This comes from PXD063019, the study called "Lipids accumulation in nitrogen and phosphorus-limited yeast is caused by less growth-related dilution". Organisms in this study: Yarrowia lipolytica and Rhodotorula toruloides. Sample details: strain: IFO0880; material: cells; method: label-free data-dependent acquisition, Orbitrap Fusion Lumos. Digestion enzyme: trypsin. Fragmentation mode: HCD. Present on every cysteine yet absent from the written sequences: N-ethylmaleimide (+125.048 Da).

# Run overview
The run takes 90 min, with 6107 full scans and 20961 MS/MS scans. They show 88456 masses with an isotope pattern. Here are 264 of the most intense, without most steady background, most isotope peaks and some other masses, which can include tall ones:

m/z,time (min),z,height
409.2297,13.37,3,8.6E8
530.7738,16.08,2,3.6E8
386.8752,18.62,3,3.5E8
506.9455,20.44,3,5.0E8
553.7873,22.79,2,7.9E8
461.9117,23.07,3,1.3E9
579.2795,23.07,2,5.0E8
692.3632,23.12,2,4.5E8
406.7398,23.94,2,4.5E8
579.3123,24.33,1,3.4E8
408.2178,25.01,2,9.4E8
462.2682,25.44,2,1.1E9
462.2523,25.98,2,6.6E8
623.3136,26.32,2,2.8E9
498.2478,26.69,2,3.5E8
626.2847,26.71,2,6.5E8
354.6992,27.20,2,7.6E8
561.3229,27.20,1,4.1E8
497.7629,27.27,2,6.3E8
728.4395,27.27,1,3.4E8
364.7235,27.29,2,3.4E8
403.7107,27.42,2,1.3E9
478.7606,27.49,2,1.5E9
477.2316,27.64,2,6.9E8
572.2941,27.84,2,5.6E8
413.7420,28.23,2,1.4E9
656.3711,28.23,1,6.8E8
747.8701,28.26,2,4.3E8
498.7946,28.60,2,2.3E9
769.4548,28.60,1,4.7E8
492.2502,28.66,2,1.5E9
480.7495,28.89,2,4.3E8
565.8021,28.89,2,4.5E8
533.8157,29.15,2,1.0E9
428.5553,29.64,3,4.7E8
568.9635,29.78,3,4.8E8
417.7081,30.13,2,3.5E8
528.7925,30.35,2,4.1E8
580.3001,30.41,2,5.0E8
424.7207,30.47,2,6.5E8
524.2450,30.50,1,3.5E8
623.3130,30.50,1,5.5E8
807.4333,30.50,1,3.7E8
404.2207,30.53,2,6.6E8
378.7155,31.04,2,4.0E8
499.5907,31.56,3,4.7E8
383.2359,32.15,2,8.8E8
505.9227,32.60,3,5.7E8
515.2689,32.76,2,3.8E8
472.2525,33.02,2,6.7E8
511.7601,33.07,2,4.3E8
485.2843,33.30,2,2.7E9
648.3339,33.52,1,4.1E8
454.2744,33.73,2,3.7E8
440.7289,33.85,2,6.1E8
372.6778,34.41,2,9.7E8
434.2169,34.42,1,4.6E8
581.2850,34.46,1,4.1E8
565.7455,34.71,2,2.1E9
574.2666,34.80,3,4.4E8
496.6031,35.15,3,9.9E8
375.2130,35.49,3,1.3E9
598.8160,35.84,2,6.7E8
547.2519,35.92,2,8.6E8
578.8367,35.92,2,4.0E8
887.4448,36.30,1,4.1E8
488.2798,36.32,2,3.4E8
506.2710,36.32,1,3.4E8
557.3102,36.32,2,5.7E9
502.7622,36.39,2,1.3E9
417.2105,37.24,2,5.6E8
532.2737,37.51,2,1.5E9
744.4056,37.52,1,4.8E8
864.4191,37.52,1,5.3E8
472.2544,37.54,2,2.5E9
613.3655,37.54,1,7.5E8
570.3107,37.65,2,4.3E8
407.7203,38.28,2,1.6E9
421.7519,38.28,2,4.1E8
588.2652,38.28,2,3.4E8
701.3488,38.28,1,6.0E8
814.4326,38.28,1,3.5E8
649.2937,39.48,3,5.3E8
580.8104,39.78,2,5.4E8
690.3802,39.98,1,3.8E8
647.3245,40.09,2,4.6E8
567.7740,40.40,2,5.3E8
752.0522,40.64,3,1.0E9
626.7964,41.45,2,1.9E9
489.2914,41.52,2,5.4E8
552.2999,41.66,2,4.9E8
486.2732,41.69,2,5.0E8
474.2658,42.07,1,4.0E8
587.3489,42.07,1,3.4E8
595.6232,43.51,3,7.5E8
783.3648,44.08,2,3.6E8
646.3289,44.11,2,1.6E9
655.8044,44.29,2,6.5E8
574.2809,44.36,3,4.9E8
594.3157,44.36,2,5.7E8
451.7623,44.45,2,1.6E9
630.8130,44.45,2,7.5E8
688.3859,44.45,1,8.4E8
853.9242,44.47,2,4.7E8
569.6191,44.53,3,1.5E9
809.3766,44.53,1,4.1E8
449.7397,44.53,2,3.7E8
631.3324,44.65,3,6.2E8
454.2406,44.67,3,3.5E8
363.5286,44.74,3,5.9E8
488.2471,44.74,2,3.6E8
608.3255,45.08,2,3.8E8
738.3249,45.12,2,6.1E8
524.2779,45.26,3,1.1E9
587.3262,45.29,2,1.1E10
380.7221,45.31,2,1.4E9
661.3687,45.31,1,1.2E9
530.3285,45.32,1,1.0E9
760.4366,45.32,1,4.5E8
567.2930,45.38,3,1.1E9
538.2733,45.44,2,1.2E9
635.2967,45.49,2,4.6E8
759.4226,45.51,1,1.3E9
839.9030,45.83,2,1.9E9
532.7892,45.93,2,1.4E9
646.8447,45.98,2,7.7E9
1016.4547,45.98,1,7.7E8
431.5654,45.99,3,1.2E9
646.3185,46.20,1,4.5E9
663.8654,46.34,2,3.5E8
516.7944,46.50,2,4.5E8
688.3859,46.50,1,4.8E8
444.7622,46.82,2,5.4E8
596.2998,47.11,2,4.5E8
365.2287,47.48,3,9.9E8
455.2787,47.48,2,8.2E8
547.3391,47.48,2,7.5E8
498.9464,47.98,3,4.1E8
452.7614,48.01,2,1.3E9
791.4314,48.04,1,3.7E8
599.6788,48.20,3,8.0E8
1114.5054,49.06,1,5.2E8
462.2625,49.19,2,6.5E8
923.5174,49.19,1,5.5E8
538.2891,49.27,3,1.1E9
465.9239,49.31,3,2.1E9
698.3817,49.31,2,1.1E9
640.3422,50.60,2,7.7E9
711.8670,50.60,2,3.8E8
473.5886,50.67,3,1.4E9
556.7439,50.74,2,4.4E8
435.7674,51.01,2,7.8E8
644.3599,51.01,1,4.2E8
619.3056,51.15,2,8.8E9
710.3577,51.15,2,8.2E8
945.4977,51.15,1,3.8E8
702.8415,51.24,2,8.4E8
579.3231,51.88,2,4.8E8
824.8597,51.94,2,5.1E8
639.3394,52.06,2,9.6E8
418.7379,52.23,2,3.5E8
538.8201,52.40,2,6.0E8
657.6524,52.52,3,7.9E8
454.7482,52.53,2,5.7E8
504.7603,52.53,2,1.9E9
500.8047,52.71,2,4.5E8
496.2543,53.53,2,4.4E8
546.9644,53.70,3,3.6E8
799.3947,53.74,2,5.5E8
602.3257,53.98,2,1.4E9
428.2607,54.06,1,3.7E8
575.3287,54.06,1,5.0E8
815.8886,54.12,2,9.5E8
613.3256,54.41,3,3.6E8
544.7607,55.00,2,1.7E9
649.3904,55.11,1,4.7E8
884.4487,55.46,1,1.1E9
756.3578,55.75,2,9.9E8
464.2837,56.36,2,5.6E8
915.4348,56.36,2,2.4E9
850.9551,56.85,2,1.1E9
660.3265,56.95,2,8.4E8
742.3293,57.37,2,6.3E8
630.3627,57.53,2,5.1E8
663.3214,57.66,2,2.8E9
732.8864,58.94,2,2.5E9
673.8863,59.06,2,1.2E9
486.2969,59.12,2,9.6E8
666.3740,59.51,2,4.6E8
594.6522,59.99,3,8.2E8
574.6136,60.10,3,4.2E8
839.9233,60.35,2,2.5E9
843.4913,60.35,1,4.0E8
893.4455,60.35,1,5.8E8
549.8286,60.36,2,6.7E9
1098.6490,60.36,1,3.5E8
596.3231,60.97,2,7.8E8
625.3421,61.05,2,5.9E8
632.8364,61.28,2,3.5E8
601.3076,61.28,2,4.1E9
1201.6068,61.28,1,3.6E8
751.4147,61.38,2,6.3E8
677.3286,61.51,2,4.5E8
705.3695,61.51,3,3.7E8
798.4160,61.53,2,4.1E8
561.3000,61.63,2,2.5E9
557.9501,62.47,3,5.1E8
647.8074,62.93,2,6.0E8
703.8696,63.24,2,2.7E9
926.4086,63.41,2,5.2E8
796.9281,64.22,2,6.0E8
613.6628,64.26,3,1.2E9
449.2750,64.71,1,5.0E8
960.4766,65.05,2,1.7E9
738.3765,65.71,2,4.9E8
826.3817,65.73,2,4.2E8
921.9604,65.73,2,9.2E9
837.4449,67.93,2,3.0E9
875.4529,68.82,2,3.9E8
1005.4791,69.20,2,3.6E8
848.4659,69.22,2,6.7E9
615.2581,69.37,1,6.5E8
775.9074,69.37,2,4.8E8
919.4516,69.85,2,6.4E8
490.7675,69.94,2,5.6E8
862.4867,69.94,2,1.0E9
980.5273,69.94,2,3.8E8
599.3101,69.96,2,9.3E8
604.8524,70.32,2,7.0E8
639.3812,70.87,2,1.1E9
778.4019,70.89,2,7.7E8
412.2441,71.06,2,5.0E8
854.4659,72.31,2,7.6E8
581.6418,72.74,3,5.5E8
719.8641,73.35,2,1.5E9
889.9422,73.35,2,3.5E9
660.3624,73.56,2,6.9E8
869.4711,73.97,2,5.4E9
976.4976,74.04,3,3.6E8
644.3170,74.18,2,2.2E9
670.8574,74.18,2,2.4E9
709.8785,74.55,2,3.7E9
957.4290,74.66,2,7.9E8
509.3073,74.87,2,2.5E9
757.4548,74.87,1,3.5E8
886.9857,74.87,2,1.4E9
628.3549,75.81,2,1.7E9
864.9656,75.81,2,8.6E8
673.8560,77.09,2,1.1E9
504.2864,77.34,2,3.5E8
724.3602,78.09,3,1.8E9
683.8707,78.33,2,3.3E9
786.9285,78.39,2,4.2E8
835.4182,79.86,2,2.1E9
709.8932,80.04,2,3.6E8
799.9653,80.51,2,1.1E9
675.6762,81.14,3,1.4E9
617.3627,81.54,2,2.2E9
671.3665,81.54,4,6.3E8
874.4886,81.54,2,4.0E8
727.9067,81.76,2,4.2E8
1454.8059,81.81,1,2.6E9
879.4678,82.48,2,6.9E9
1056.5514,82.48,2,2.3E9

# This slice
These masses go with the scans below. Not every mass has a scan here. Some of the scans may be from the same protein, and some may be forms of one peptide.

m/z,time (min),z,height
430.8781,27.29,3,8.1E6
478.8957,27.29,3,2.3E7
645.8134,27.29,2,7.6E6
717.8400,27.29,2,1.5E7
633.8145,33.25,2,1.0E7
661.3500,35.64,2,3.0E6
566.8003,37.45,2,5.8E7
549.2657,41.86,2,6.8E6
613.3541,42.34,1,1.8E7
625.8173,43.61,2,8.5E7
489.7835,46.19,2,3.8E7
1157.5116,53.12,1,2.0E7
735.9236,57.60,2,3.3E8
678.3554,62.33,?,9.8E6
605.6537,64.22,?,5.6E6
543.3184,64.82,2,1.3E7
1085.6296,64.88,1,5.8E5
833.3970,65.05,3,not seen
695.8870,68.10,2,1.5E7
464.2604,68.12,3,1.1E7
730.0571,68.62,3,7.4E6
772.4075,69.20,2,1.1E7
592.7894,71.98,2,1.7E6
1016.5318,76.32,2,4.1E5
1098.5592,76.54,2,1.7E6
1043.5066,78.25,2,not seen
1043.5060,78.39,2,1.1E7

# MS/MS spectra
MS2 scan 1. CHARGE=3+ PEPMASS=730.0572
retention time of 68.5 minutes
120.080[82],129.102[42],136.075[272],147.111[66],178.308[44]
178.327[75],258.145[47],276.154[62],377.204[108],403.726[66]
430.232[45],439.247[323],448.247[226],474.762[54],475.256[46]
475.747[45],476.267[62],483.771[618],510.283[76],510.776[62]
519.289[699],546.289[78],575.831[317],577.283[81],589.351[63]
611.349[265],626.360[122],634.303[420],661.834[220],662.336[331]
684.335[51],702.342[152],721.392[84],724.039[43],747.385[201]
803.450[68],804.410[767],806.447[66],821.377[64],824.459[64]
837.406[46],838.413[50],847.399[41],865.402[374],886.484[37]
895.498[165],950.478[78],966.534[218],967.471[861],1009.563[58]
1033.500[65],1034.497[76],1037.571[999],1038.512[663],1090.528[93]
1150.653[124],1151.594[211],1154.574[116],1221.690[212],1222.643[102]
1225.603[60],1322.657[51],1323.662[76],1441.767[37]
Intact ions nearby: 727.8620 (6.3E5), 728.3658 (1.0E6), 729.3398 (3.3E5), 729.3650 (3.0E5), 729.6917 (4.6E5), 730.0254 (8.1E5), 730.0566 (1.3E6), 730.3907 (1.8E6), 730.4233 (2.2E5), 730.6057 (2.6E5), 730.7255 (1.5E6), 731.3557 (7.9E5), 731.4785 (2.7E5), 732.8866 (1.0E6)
Shortlist:
1) RIINEPTAAAIAYGLGEATEK 99%
From: non-chaperonin molecular chaperone ATPase (FGENESH: predicted gene_9.267, A0A0K3CKS4)
Ion assignments: {"y1-H2O": 129.10, "imm(Y)": 136.08, "y1": 147.11, "y2-H2O": 258.15, "y2": 276.15, "y3": 377.20, "b7-H2O++": 403.73, "y4-H2O": 430.23, "b8-H2O++": 439.25, "b9-H2O++": 474.76, "b9-NH3++": 475.26, "b9++": 483.77, "b10-H2O++": 510.28, "b10-NH3++": 510.78, "b10++": 519.29, "b11++": 575.83, "y5": 577.28, "b12++": 611.35, "b5": 626.36, "y6": 634.30, "b14++": 721.39, "y7": 747.39, "y8": 804.41, "b16++": 806.45, "b7": 824.46, "b8": 895.50, "b9": 966.53, "y9": 967.47, "b10": 1037.57, "y10": 1038.51, "b11": 1150.65, "y11": 1151.59, "b12": 1221.69, "y12": 1222.64, "b14": 1441.77}

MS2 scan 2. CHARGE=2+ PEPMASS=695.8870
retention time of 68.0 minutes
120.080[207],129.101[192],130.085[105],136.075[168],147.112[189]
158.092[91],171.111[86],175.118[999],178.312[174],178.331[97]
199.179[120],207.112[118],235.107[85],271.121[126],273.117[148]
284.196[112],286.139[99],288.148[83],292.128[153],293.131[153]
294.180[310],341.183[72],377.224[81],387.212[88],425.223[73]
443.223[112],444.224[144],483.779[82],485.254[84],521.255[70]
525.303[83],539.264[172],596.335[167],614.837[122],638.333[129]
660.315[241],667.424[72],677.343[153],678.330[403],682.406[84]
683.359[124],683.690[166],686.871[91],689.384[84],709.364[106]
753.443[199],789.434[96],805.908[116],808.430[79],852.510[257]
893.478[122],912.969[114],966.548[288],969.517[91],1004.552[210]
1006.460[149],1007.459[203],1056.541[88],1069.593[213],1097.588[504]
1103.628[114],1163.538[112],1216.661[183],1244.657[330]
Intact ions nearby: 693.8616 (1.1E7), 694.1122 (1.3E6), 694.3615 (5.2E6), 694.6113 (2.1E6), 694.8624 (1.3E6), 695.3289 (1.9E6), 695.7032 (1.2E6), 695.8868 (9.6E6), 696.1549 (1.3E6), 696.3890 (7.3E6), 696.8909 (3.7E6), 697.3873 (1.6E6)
Shortlist:
1) MRVPVVAVGGMFK 99%
From: Translation initiation factor eIF2B subunit beta (AAT19DRAFT_9064, A0A2T0AJ27)
Ion assignments: {"imm(F)": 120.08, "y1-H2O": 129.10, "y1-NH3": 130.09, "y1": 147.11, "b2-NH3": 271.12, "b2": 288.15, "y2": 294.18, "b7++": 377.22, "b3": 387.21, "y3": 425.22, "b10++": 483.78, "y5": 539.26, "y6": 638.33, "b6": 682.41, "precursor-H2O++": 686.87, "y7": 709.36, "b7": 753.44, "y8": 808.43, "b8": 852.51, "b10": 966.55, "y10": 1004.55, "a11": 1069.59, "b11": 1097.59, "y11": 1103.63, "a12": 1216.66, "b12": 1244.66}

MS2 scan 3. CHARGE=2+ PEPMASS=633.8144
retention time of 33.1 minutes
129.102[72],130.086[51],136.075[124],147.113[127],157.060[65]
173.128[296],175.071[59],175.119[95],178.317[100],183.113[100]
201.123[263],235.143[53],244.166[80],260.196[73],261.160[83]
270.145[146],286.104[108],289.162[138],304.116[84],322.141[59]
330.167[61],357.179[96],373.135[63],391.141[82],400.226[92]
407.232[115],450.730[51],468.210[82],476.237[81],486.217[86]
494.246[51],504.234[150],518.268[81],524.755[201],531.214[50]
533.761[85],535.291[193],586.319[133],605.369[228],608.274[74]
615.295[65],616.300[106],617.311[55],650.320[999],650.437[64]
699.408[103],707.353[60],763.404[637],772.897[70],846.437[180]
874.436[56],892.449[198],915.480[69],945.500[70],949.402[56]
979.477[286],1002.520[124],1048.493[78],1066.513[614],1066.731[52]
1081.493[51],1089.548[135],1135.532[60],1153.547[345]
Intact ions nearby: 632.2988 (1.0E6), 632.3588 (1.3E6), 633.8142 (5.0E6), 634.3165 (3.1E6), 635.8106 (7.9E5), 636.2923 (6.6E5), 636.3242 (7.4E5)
Shortlist:
1) LSSSEIDQM[Oxidation]IK 99%
From: non-chaperonin molecular chaperone ATPase (FGENESH: predicted gene_9.267, A0A0K3CKS4)
Ion assignments: {"y1-H2O": 129.10, "y1-NH3": 130.09, "y1": 147.11, "int SS-H2O": 157.06, "a2": 173.13, "int SS": 175.07, "b2-H2O": 183.11, "b2": 201.12, "y2": 260.20, "b3-H2O": 270.15, "int SSE-H2O": 286.10, "int SSE": 304.12, "int SEI": 330.17, "b4-H2O": 357.18, "y3": 407.23, "a5": 476.24, "b5-H2O": 486.22, "b5": 504.23, "y4-NH3": 518.27, "y9-H2O++": 524.76, "y9++": 533.76, "y4": 535.29, "y5-CH4SO": 586.32, "b6": 617.31, "y5": 650.32, "y6-CH4SO": 699.41, "y6": 763.40, "y7-H2O": 874.44, "y7": 892.45, "y8-CH4SO": 915.48, "y8": 979.48, "y9-H2O": 1048.49, "y9": 1066.51, "y10-CH4SO": 1089.55, "y10-H2O": 1135.53, "y10": 1153.55}

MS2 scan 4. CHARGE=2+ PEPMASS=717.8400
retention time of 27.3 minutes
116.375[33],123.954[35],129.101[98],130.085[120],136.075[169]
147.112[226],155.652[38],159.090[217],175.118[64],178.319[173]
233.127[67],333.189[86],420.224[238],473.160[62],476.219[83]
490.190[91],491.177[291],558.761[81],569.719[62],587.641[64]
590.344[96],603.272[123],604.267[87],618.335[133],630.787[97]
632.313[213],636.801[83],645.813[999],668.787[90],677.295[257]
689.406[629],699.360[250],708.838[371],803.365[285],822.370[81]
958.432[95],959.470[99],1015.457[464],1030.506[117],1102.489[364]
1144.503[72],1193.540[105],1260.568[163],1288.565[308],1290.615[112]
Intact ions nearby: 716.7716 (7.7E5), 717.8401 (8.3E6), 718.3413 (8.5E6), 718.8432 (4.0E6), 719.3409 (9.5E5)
Shortlist:
1) GSPYARPGNDSWK 99%
From: Chromatin target of PRMT1 protein C-terminal domain-containing protein (Rt10032_c23g6669, A0A511KQK7)
Ion assignments: {"y1-H2O": 129.10, "y1-NH3": 130.09, "imm(Y)": 136.08, "y1": 147.11, "imm(W)": 159.09, "y2": 333.19, "y3": 420.22, "b5": 476.22, "b6": 632.31, "y11-H2O++": 636.80, "y11++": 645.81, "precursor-H2O++": 708.84, "y7": 803.37, "y8": 959.47, "b10": 1015.46, "y9": 1030.51, "b11": 1102.49, "a12": 1260.57, "b12": 1288.57, "y11": 1290.62}

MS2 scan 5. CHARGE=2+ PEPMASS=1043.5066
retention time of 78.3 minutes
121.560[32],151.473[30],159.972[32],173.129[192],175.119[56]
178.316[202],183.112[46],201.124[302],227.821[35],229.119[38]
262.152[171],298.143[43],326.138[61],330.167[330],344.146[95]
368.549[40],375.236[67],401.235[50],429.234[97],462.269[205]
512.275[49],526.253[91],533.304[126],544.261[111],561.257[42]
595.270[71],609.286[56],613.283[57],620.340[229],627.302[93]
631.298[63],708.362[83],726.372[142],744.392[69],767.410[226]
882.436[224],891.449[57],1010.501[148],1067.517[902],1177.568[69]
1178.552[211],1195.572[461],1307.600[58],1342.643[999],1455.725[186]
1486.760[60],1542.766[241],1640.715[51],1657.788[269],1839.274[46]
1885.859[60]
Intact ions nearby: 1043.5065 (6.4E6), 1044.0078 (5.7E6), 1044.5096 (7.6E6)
Shortlist:
1) TVEVDSLFQGQDFSASISR 99%
From: non-chaperonin molecular chaperone ATPase (FGENESH: predicted gene_9.267, A0A0K3CKS4)
Ion assignments: {"a2": 173.13, "y1": 175.12, "b2-H2O": 183.11, "b2": 201.12, "int VE": 229.12, "y2": 262.15, "int EVD-H2O": 326.14, "b3": 330.17, "int EVD": 344.15, "y3": 375.24, "b4": 429.23, "y4": 462.27, "b5-H2O": 526.25, "y5": 533.30, "b5": 544.26, "b6-H2O": 613.28, "y6": 620.34, "b6": 631.30, "b7-H2O": 726.37, "y7": 767.41, "y8": 882.44, "b8": 891.45, "y9": 1010.50, "y10": 1067.52, "y11-H2O": 1177.57, "y11-NH3": 1178.55, "y11": 1195.57, "y12": 1342.64, "y13": 1455.73, "y14": 1542.77, "y15": 1657.79}

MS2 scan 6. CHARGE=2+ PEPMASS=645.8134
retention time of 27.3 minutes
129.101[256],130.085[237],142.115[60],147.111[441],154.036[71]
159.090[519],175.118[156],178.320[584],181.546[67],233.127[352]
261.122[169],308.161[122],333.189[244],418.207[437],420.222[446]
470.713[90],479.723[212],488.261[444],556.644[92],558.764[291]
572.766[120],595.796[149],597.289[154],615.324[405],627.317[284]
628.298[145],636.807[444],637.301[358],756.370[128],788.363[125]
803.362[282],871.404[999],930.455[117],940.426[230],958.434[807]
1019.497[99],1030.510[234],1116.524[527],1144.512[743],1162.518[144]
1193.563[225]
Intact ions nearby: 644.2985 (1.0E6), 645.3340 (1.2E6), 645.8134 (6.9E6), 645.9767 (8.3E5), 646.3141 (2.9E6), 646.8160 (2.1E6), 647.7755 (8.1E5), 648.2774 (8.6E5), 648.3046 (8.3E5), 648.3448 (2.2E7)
Against scan 4, this peptide measures about 144.05 Da lighter. The two peak together, so the shorter may have broken off the longer in the ion source. Shared peaks include that scan's y1, y2, y3, y7 and y9. Moved by the same mass: scan 4's b6 to 488.26 (b4 here), b10 to 871.40 (b8 here), b11 to 958.43 (b9 here), b12 to 1144.51 (b10 here).
Shortlist:
1) PYARPGNDSWK 99%
From: Chromatin target of PRMT1 protein C-terminal domain-containing protein (Rt10032_c23g6669, A0A511KQK7)
Ion assignments: {"y1-H2O": 129.10, "y1-NH3": 130.09, "y1": 147.11, "imm(W)": 159.09, "a2": 233.13, "b2": 261.12, "y2": 333.19, "y3": 420.22, "b9-H2O++": 470.71, "b9++": 479.72, "b4": 488.26, "b10++": 572.77, "y10++": 597.29, "precursor-H2O++": 636.81, "precursor-NH3++": 637.30, "b7": 756.37, "y7": 803.36, "b8": 871.40, "b9-H2O": 940.43, "b9": 958.43, "y9": 1030.51, "a10": 1116.52, "b10": 1144.51, "y10": 1193.56}

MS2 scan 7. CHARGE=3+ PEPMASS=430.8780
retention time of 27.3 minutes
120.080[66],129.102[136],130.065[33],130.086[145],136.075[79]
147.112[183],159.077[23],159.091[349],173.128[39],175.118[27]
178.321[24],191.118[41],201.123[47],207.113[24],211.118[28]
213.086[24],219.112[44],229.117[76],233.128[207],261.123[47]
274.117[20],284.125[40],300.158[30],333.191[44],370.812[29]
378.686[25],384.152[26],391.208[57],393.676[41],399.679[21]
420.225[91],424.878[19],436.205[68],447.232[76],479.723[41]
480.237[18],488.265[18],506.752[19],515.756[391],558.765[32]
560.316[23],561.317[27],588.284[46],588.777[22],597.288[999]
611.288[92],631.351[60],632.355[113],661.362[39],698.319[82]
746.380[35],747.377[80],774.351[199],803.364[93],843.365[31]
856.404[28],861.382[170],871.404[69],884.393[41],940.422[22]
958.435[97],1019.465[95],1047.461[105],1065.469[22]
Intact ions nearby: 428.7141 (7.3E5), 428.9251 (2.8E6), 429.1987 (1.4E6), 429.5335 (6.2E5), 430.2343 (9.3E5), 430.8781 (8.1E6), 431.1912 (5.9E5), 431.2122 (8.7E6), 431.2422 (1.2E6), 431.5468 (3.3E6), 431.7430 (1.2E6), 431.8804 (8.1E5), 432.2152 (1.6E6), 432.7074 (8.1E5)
The same neutral mass as scan 6, at another charge and at about the same time. The peaks in common include that scan's b8, b9, b9++, y1, y2, y3, y7 and y10++.
Shortlist:
1) PYARPGNDSWK 99%
From: Chromatin target of PRMT1 protein C-terminal domain-containing protein (Rt10032_c23g6669, A0A511KQK7)
Ion assignments: {"y1-H2O": 129.10, "y1-NH3": 130.09, "imm(Y)": 136.08, "y1": 147.11, "imm(W)": 159.09, "a2": 233.13, "b2": 261.12, "int SW": 274.12, "y2": 333.19, "int PGND": 384.15, "int YAR": 391.21, "y7-NH3++": 393.68, "y3": 420.23, "precursor-H2O+++": 424.88, "b8++": 436.21, "b9++": 479.72, "y8++": 480.24, "b4": 488.27, "y9-H2O++": 506.75, "y9++": 515.76, "y10-H2O++": 588.28, "y10-NH3++": 588.78, "y10++": 597.29, "y7": 803.36, "b8": 871.40, "b9-H2O": 940.42, "b9": 958.44}

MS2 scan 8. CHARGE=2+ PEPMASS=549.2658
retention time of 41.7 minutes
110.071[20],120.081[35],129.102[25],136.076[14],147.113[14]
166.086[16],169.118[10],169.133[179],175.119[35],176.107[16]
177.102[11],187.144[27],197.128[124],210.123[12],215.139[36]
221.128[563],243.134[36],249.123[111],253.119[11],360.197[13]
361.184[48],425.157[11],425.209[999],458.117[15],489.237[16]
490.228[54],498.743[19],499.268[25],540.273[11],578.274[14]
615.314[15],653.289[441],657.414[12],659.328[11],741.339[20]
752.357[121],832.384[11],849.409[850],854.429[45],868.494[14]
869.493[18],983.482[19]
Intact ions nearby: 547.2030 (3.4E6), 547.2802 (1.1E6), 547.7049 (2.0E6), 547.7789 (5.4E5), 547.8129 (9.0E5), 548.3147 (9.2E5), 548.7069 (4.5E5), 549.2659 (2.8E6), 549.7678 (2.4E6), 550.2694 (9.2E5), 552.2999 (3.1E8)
Shortlist:
1) TFPVYEGER 99%
From: non-chaperonin molecular chaperone ATPase (FGENESH: predicted gene_9.267, A0A0K3CKS4)
Ion assignments: {"imm(F)": 120.08, "imm(Y)": 136.08, "int PV-CO": 169.13, "y1": 175.12, "int PV": 197.13, "a2": 221.13, "b2": 249.12, "y3": 361.18, "y7++": 425.21, "int PVYE": 489.24, "y4": 490.23, "y8++": 498.74, "y5": 653.29, "y6": 752.36, "y7-NH3": 832.38, "y7": 849.41}

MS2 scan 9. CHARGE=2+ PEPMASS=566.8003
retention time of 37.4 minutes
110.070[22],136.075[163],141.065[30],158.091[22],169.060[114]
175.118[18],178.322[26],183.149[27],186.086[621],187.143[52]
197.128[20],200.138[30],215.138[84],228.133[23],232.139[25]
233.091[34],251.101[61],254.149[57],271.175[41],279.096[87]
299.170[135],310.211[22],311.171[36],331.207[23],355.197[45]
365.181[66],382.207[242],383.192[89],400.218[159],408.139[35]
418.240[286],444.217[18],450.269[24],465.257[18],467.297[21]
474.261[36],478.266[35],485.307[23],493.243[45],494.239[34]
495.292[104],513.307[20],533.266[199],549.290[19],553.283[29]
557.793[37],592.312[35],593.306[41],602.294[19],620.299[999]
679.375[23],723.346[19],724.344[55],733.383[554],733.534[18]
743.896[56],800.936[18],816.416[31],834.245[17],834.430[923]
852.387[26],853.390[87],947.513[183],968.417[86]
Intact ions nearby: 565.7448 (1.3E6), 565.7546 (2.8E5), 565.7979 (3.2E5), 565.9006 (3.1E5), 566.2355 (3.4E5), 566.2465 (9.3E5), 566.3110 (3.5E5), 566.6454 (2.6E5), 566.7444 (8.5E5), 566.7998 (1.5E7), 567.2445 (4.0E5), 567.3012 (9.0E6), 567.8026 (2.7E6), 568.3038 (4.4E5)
Shortlist:
1) ANITISN[Deamidated]SVGR 99%
From: non-chaperonin molecular chaperone ATPase (FGENESH: predicted gene_9.267, A0A0K3CKS4)
Ion assignments: {"a2": 158.09, "b2-NH3": 169.06, "y1": 175.12, "b2": 186.09, "int IT-CO": 187.14, "int IT-H2O": 197.13, "int NI-CO": 200.14, "int IT": 215.14, "int NI": 228.13, "y2": 232.14, "a3": 271.18, "b3": 299.17, "y3": 331.21, "b4-H2O": 382.21, "b4-NH3": 383.19, "b4": 400.22, "y4": 418.24, "y9-H2O++": 465.26, "y9++": 474.26, "a5": 485.31, "b5-H2O": 495.29, "b5": 513.31, "y5": 533.27, "precursor-H2O++": 557.79, "y6": 620.30, "y7": 733.38, "y8-H2O": 816.42, "y8": 834.43, "y9": 947.51}

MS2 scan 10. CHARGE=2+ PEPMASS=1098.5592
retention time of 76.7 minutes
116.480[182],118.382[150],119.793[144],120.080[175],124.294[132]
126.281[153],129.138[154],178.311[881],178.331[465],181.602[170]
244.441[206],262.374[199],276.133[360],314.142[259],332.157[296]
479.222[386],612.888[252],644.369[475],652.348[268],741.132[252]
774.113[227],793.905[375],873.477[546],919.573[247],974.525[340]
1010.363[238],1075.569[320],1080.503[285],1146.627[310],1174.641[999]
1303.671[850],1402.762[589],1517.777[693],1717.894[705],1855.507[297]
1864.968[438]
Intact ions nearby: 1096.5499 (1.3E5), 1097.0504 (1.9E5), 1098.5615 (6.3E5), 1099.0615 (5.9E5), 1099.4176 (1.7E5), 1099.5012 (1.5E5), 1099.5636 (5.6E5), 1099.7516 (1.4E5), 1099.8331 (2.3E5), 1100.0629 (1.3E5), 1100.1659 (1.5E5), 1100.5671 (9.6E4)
Shortlist:
1) RTLSSVTQTTVEVDSLFQGQ 99%
From: non-chaperonin molecular chaperone ATPase (FGENESH: predicted gene_9.267, A0A0K3CKS4)
Ion assignments: {"imm(F)": 120.08, "int FQ": 276.13, "y3": 332.16, "y4": 479.22, "b6": 644.37, "b12++": 652.35, "b15-H2O++": 793.91, "b8": 873.48, "b9": 974.53, "b10": 1075.57, "b11": 1174.64, "b12": 1303.67, "b13": 1402.76, "b14": 1517.78, "b16": 1717.89, "b17": 1864.97}

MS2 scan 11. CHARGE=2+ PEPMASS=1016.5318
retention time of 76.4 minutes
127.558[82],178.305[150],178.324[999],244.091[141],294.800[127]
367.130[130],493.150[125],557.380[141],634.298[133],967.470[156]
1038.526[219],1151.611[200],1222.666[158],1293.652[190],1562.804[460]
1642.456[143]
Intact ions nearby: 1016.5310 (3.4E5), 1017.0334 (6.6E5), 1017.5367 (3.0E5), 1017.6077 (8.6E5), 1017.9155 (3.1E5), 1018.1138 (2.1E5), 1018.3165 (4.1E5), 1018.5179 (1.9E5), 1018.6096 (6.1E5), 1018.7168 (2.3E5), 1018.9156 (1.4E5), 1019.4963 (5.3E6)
Compared with scan 1, the neutral mass is about 156.10 Da lighter. Recurring here: that scan's y6, y9, y10 and y11.
Shortlist:
1) IINEPTAAAIAYGLGEATEK 90%
From: non-chaperonin molecular chaperone ATPase (FGENESH: predicted gene_9.267, A0A0K3CKS4)
Ion assignments: {"y6": 634.30, "y9": 967.47, "y10": 1038.53, "y11": 1151.61, "y13": 1293.65, "y16": 1562.80}

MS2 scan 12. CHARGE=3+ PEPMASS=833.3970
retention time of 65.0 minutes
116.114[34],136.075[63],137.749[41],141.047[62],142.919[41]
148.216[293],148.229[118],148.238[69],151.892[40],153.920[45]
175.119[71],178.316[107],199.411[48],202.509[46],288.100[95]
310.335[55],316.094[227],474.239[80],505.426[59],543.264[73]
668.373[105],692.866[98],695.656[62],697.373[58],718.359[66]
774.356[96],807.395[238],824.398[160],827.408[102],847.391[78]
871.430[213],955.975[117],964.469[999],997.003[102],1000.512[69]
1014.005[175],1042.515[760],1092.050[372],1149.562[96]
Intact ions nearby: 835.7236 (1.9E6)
Shortlist:
1) SCVGVWQNDRVEIIANDQGNR 99%
From: non-chaperonin molecular chaperone ATPase (FGENESH: predicted gene_9.267, A0A0K3CKS4)
Ion assignments: {"y1": 175.12, "a2": 288.10, "b2": 316.09, "y4": 474.24, "y12++": 692.87, "y7": 774.36, "y14++": 807.40, "y15++": 871.43, "y16++": 964.47, "y9": 1000.51, "y17++": 1014.01, "y18++": 1042.52, "y19++": 1092.05}

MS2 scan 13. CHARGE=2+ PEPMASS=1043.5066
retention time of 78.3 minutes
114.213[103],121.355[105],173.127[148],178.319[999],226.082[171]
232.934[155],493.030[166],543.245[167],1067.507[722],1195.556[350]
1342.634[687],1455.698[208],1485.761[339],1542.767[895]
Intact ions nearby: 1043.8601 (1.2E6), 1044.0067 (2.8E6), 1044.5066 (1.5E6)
The same precursor as scan 5 and at about the same time. Recurring here: scan 5's y10, y11, y12, y13 and y14.
Shortlist:
1) TVEVDSLFQGQDFSASISR 90%
From: non-chaperonin molecular chaperone ATPase (FGENESH: predicted gene_9.267, A0A0K3CKS4)
Ion assignments: {"a2": 173.13, "y10": 1067.51, "y11": 1195.56, "y12": 1342.63, "y13": 1455.70, "y14": 1542.77}

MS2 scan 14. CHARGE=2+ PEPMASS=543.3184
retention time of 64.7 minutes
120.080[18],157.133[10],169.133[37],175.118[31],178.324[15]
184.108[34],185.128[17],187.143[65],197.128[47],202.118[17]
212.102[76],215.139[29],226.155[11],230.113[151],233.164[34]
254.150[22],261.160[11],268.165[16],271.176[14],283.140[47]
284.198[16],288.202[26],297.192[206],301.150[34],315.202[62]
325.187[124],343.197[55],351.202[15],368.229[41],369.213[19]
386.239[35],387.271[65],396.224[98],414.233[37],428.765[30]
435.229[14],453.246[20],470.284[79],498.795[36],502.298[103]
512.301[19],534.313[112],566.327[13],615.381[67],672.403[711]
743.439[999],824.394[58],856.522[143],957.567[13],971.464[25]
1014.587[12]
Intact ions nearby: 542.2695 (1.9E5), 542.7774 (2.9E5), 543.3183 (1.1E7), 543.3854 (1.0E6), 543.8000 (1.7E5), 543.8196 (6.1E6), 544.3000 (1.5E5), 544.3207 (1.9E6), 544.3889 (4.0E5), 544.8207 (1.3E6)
Shortlist:
1) AGTIAGLDVLR 99%
From: non-chaperonin molecular chaperone ATPase (FGENESH: predicted gene_9.267, A0A0K3CKS4)
Ion assignments: {"int IA-CO": 157.13, "y1": 175.12, "int IA": 185.13, "int TI-CO": 187.14, "int TI-H2O": 197.13, "a3": 202.12, "b3-H2O": 212.10, "int TI": 215.14, "b3": 230.11, "y2-NH3": 271.18, "y2": 288.20, "a4": 315.20, "b4-H2O": 325.19, "b4": 343.20, "a5": 386.24, "y3": 387.27, "b5-H2O": 396.22, "b5": 414.23, "y8++": 428.77, "b6-H2O": 453.25, "y9-H2O++": 470.28, "y10-H2O++": 498.80, "y4": 502.30, "precursor-H2O++": 534.31, "b7-H2O": 566.33, "y5": 615.38, "y6": 672.40, "y7": 743.44, "y8": 856.52, "y9": 957.57, "y10": 1014.59}

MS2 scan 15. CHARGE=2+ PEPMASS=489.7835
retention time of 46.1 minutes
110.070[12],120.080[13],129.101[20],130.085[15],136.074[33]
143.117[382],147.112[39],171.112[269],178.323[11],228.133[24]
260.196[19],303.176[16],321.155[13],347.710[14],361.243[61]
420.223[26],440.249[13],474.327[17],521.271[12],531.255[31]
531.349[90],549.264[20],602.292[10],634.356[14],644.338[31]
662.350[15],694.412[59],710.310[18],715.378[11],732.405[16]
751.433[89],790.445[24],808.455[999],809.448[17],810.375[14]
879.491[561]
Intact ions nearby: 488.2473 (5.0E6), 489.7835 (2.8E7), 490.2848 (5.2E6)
Shortlist:
1) VAGGYGLTLK 99%
From: MFS transporter (FGENESH: predicted gene_5.511, A0A0K3CEZ7)
Ion assignments: {"y1-H2O": 129.10, "y1-NH3": 130.09, "imm(Y)": 136.07, "a2": 143.12, "y1": 147.11, "b2": 171.11, "b3": 228.13, "y2": 260.20, "y6++": 347.71, "y3": 361.24, "y9++": 440.25, "y4": 474.33, "y5": 531.35, "y6": 694.41, "y7": 751.43, "y8-H2O": 790.45, "y8": 808.46, "y9": 879.49}

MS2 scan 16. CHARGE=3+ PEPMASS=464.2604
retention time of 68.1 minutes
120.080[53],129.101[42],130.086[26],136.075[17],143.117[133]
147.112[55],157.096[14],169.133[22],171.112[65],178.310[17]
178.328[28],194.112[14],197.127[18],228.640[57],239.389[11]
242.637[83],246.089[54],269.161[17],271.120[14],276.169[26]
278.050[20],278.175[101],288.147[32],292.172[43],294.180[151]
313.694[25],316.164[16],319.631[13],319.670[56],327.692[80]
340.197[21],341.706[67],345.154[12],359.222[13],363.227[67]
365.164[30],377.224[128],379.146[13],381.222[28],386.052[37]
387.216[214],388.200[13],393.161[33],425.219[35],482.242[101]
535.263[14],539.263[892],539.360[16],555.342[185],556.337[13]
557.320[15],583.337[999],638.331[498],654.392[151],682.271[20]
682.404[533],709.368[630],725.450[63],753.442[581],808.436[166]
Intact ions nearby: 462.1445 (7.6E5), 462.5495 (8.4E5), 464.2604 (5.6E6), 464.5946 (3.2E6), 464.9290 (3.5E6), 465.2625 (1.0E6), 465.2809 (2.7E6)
The same neutral mass as scan 2, at another charge and at about the same time. Shared peaks include scan 2's b7++, y1, y2, y3, y5, y6, y7 and y8.
Shortlist:
1) MRVPVVAVGGMFK 99%
From: Translation initiation factor eIF2B subunit beta (AAT19DRAFT_9064, A0A2T0AJ27)
Ion assignments: {"imm(F)": 120.08, "y1-H2O": 129.10, "y1-NH3": 130.09, "int VA-CO": 143.12, "y1": 147.11, "int VG": 157.10, "int VP-CO": 169.13, "int VA": 171.11, "b3++": 194.11, "int VP": 197.13, "b4++": 242.64, "int GGM": 246.09, "b2-NH3": 271.12, "y2-H2O": 276.17, "b2": 288.15, "b5++": 292.17, "y2": 294.18, "y6++": 319.67, "b6++": 341.71, "a3": 359.22, "b7++": 377.22, "b3": 387.22, "int GGMF": 393.16, "y3": 425.22, "y4": 482.24, "y5": 539.26, "a5": 555.34, "b5": 583.34, "y6": 638.33, "b6": 682.40, "y7": 709.37, "a7": 725.45, "b7": 753.44, "y8": 808.44}

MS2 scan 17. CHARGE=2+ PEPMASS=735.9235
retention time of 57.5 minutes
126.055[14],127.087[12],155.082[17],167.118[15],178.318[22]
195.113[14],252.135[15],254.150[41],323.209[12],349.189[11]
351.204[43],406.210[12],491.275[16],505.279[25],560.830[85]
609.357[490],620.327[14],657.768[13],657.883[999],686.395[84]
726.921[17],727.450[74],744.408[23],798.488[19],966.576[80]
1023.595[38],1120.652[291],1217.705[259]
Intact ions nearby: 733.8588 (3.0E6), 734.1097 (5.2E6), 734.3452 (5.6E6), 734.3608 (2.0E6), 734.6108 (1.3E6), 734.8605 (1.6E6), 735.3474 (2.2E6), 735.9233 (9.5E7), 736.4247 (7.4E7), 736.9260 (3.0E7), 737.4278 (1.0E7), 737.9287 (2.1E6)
Shortlist:
1) VGPPPGPAAPGTLLAR 99%
From: Chromatin target of PRMT1 protein C-terminal domain-containing protein (Rt10032_c23g6669, A0A511KQK7)
Ion assignments: {"int GP-CO": 127.09, "int GP": 155.08, "int PP-CO": 167.12, "int PP": 195.11, "int GPP": 252.14, "b3": 254.15, "a4": 323.21, "int GPPP": 349.19, "b4": 351.20, "b6": 505.28, "y12++": 560.83, "y13++": 609.36, "y14++": 657.88, "y15++": 686.40, "precursor-H2O++": 726.92, "y7": 727.45, "b9": 744.41, "y8": 798.49, "y10": 966.58, "y11": 1023.60, "y12": 1120.65, "y13": 1217.71}

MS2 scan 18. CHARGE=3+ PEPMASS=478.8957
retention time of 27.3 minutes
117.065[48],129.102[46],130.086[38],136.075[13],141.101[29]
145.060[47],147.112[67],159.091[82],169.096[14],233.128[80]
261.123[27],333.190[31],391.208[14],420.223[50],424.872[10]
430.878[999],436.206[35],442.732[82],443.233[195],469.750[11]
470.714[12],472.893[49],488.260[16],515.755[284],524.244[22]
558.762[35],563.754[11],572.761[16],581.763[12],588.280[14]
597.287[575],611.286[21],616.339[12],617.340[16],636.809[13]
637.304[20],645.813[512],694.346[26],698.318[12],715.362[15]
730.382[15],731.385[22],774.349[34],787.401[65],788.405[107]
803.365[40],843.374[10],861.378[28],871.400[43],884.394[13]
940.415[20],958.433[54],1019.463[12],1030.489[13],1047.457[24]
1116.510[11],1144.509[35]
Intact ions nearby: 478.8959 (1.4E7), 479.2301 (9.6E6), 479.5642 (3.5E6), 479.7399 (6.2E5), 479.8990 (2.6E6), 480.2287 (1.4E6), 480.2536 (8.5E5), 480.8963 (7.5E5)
Same neutral mass as scan 4, in a different charge state and at about the same time. Recurring here: that scan's y1, y2, y3, y7 and y11++.
Shortlist:
1) GSPYARPGNDSWK 99%
From: Chromatin target of PRMT1 protein C-terminal domain-containing protein (Rt10032_c23g6669, A0A511KQK7)
Ion assignments: {"a2": 117.07, "y1-H2O": 129.10, "y1-NH3": 130.09, "imm(Y)": 136.08, "b2": 145.06, "y1": 147.11, "imm(W)": 159.09, "int PY-CO": 233.13, "int PY": 261.12, "y2": 333.19, "int YAR": 391.21, "y3": 420.22, "y11+++": 430.88, "precursor-H2O+++": 472.89, "int PYAR": 488.26, "y9++": 515.76, "y10-H2O++": 588.28, "y10++": 597.29, "y11-H2O++": 636.81, "y11-NH3++": 637.30, "y11++": 645.81, "y7": 803.37}

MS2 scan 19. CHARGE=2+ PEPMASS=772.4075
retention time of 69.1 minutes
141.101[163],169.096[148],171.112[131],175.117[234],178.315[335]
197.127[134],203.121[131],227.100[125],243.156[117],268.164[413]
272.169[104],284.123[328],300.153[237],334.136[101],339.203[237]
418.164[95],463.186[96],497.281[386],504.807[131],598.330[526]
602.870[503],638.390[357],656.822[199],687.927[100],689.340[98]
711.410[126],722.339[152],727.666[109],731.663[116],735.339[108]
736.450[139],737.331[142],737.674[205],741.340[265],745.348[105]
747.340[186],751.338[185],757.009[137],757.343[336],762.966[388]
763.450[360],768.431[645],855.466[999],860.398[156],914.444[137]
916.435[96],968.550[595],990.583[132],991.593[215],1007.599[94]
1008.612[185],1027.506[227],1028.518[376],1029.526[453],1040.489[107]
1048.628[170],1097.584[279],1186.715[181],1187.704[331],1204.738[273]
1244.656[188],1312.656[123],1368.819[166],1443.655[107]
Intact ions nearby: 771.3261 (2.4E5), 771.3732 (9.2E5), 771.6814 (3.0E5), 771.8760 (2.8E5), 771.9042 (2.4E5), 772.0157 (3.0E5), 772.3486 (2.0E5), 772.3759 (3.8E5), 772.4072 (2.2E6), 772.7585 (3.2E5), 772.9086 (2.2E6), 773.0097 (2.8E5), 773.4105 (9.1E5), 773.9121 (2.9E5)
Shortlist:
1) LGEFELSGITPQPR 99%
From: non-chaperonin molecular chaperone ATPase (FGENESH: predicted gene_9.267, A0A0K3CKS4)
Ion assignments: {"b2": 171.11, "y1": 175.12, "y2": 272.17, "b3": 300.15, "int GEF": 334.14, "y4": 497.28, "y5": 598.33, "b6": 689.34, "y6": 711.41, "y7": 768.43, "y8": 855.47, "y9": 968.55, "b10-H2O": 1029.53, "y10": 1097.58, "y11": 1244.66}

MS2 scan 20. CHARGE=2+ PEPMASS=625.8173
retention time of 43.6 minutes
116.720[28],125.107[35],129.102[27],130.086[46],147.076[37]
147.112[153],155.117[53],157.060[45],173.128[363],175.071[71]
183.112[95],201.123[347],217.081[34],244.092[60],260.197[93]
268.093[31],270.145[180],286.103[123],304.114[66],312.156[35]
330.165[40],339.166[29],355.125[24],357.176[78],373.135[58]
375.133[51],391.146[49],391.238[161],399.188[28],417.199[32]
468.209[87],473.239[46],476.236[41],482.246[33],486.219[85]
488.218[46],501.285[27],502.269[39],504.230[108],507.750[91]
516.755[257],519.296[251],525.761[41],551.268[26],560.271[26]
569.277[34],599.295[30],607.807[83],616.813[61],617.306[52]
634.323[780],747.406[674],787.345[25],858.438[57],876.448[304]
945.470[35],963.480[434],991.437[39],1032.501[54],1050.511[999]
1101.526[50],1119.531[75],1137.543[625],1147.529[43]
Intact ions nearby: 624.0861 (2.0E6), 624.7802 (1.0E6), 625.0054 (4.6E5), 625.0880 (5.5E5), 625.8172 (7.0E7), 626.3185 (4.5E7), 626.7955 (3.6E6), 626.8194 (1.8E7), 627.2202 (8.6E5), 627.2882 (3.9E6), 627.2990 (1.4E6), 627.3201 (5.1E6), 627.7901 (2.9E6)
Relative to scan 3, the neutral mass is about 15.99 Da lighter. The peaks in common include scan 3's b2, b5, y1 and y2. Moved by the same mass: scan 3's y3 to 391.24, y4 to 519.30, y5 to 634.32, y6 to 747.41, y7 to 876.45.
Shortlist:
1) LSSSEIDQMIK 99%
From: non-chaperonin molecular chaperone ATPase (FGENESH: predicted gene_9.267, A0A0K3CKS4)
Ion assignments: {"y1-H2O": 129.10, "y1-NH3": 130.09, "int SS-CO": 147.08, "y1": 147.11, "int SS-H2O": 157.06, "a2": 173.13, "int SS": 175.07, "b2-H2O": 183.11, "b2": 201.12, "int SE": 217.08, "int DQ": 244.09, "y2": 260.20, "b3-H2O": 270.15, "int SSE-H2O": 286.10, "int SSE": 304.11, "int SEI-H2O": 312.16, "int SEI": 330.17, "b4-H2O": 357.18, "int DQM": 375.13, "int SSSE": 391.15, "y3": 391.24, "int SSEI": 417.20, "y8-H2O++": 473.24, "a5": 476.24, "y8++": 482.25, "b5-H2O": 486.22, "int IDQM": 488.22, "y4-H2O": 501.29, "y4-NH3": 502.27, "b5": 504.23, "y9-H2O++": 516.76, "y4": 519.30, "y9++": 525.76, "y10-H2O++": 560.27, "y10++": 569.28, "precursor-H2O++": 616.81, "y5": 634.32, "y6": 747.41, "y7-H2O": 858.44, "y7": 876.45, "y8-H2O": 945.47, "y8": 963.48, "b9": 991.44, "y9-H2O": 1032.50, "y9": 1050.51, "y10-H2O": 1119.53, "y10": 1137.54}

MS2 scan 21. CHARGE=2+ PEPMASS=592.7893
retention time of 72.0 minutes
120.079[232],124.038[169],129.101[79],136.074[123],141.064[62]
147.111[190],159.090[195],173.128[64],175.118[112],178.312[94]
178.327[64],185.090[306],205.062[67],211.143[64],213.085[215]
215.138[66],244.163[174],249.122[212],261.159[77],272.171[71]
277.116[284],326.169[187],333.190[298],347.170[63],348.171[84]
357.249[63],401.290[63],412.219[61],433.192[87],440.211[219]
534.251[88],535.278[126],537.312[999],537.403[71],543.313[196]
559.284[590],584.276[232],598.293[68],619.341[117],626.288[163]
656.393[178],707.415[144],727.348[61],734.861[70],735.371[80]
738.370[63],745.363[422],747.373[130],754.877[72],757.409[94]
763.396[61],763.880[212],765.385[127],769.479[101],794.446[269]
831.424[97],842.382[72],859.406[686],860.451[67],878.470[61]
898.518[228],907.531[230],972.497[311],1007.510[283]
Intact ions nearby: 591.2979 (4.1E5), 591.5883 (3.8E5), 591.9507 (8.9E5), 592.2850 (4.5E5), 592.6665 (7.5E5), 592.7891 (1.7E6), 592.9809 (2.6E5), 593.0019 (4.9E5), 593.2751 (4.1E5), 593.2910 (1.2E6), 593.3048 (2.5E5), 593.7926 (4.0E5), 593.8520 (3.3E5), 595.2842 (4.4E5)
Shortlist:
1) DPLNWPEWK 99%
From: MFS transporter (FGENESH: predicted gene_5.511, A0A0K3CEZ7)
Ion assignments: {"y1-H2O": 129.10, "y1": 147.11, "imm(W)": 159.09, "a2": 185.09, "b2": 213.09, "b3": 326.17, "y2": 333.19, "a4": 412.22, "b4": 440.21, "y8++": 535.28, "y4": 559.28, "precursor-NH3++": 584.28, "a5": 598.29, "b5": 626.29, "y5-H2O": 727.35, "y5": 745.36, "y6-NH3": 842.38, "y6": 859.41, "y7": 972.50}

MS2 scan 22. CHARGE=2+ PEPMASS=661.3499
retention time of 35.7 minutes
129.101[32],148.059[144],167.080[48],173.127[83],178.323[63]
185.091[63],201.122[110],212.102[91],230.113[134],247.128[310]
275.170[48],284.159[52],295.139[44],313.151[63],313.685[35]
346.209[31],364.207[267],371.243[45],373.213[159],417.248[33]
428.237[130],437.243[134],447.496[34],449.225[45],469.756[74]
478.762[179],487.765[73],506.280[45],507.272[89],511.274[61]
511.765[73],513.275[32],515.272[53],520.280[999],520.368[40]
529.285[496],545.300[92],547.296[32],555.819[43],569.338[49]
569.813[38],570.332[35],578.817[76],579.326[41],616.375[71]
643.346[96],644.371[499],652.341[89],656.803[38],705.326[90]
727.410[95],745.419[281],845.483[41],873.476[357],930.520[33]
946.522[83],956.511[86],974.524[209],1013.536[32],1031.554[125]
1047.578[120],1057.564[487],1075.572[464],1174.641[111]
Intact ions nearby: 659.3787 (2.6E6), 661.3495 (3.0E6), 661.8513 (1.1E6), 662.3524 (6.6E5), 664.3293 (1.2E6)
Against scan 10, this peptide measures about 874.42 Da lighter. The peaks in common include that scan's b6, b8, b9, b10 and b11.
Shortlist:
1) RTLSSVTQTTVE 99%
From: non-chaperonin molecular chaperone ATPase (FGENESH: predicted gene_9.267, A0A0K3CKS4)
Ion assignments: {"y1": 148.06, "int LS-CO": 173.13, "int LS": 201.12, "int TQ-H2O": 212.10, "int TQ": 230.11, "y2": 247.13, "b6-H2O++": 313.69, "b7-H2O++": 364.21, "b3": 371.24, "b7++": 373.21, "b8-H2O++": 428.24, "b8++": 437.24, "y4": 449.23, "b9-H2O++": 478.76, "b9++": 487.77, "b10-H2O++": 529.29, "b5": 545.30, "b11-H2O++": 578.82, "a6": 616.38, "b6": 644.37, "precursor-H2O++": 652.34, "b7-H2O": 727.41, "b7": 745.42, "a8": 845.48, "b8": 873.48, "b9-H2O": 956.51, "b9": 974.52, "a10": 1047.58, "b10-H2O": 1057.56, "b10": 1075.57, "b11": 1174.64}

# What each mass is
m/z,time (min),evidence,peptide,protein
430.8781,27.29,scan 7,PYARPGNDSWK,Chromatin target of PRMT1 protein C-terminal domain-containing protein (A0A511KQK7)
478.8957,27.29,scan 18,GSPYARPGNDSWK,Chromatin target of PRMT1 protein C-terminal domain-containing protein (A0A511KQK7)
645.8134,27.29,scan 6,PYARPGNDSWK,Chromatin target of PRMT1 protein C-terminal domain-containing protein (A0A511KQK7)
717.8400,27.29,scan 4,GSPYARPGNDSWK,Chromatin target of PRMT1 protein C-terminal domain-containing protein (A0A511KQK7)
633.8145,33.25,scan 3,LSSSEIDQM[Oxidation]IK,non-chaperonin molecular chaperone ATPase (A0A0K3CKS4)
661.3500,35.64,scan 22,RTLSSVTQTTVE,non-chaperonin molecular chaperone ATPase (A0A0K3CKS4)
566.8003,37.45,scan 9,ANITISN[Deamidated]SVGR,non-chaperonin molecular chaperone ATPase (A0A0K3CKS4)
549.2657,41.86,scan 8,TFPVYEGER,non-chaperonin molecular chaperone ATPase (A0A0K3CKS4)
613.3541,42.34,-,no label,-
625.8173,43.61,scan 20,LSSSEIDQMIK,non-chaperonin molecular chaperone ATPase (A0A0K3CKS4)
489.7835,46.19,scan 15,VAGGYGLTLK,MFS transporter (A0A0K3CEZ7)
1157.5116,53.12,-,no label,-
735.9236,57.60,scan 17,VGPPPGPAAPGTLLAR,Chromatin target of PRMT1 protein C-terminal domain-containing protein (A0A511KQK7)
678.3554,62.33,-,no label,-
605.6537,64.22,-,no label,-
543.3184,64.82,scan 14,AGTIAGLDVLR,non-chaperonin molecular chaperone ATPase (A0A0K3CKS4)
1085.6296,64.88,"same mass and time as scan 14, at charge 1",AGTIAGLDVLR,non-chaperonin molecular chaperone ATPase (A0A0K3CKS4)
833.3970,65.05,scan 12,SCVGVWQNDRVEIIANDQGNR,non-chaperonin molecular chaperone ATPase (A0A0K3CKS4)
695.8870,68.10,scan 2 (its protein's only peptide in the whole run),MRVPVVAVGGMFK,Translation initiation factor eIF2B subunit beta (A0A2T0AJ27) (rests on one peptide)
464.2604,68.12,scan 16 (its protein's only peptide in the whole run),MRVPVVAVGGMFK,Translation initiation factor eIF2B subunit beta (A0A2T0AJ27) (rests on one peptide)
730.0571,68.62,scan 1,RIINEPTAAAIAYGLGEATEK,non-chaperonin molecular chaperone ATPase (A0A0K3CKS4)
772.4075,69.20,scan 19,LGEFELSGITPQPR,non-chaperonin molecular chaperone ATPase (A0A0K3CKS4)
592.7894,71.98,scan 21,DPLNWPEWK,MFS transporter (A0A0K3CEZ7)
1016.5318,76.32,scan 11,IINEPTAAAIAYGLGEATEK,non-chaperonin molecular chaperone ATPase (A0A0K3CKS4)
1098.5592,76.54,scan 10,RTLSSVTQTTVEVDSLFQGQ,non-chaperonin molecular chaperone ATPase (A0A0K3CKS4)
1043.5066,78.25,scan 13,TVEVDSLFQGQDFSASISR,non-chaperonin molecular chaperone ATPase (A0A0K3CKS4)
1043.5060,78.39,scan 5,TVEVDSLFQGQDFSASISR,non-chaperonin molecular chaperone ATPase (A0A0K3CKS4)

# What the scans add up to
- Scans 1, 3, 5, 8, 9, 10, 11, 12, 13, 14, 19, 20 and 22: 11 peptides of non-chaperonin molecular chaperone ATPase (FGENESH: predicted gene_9.267, A0A0K3CKS4). These scans cover residues 33-53, 178-208, 292-319, 459-467, 476-489 and 519-540 of its 629 residues.
- Scans 4, 6, 7, 17 and 18: 3 peptides of Chromatin target of PRMT1 protein C-terminal domain-containing protein (Rt10032_c23g6669, A0A511KQK7). These scans cover residues 33-45 and 226-241 of its 345 residues.
- Scans 15 and 21: 2 peptides of MFS transporter (FGENESH: predicted gene_5.511, A0A0K3CEZ7). These scans cover residues 126-134 and 430-439 of its 580 residues.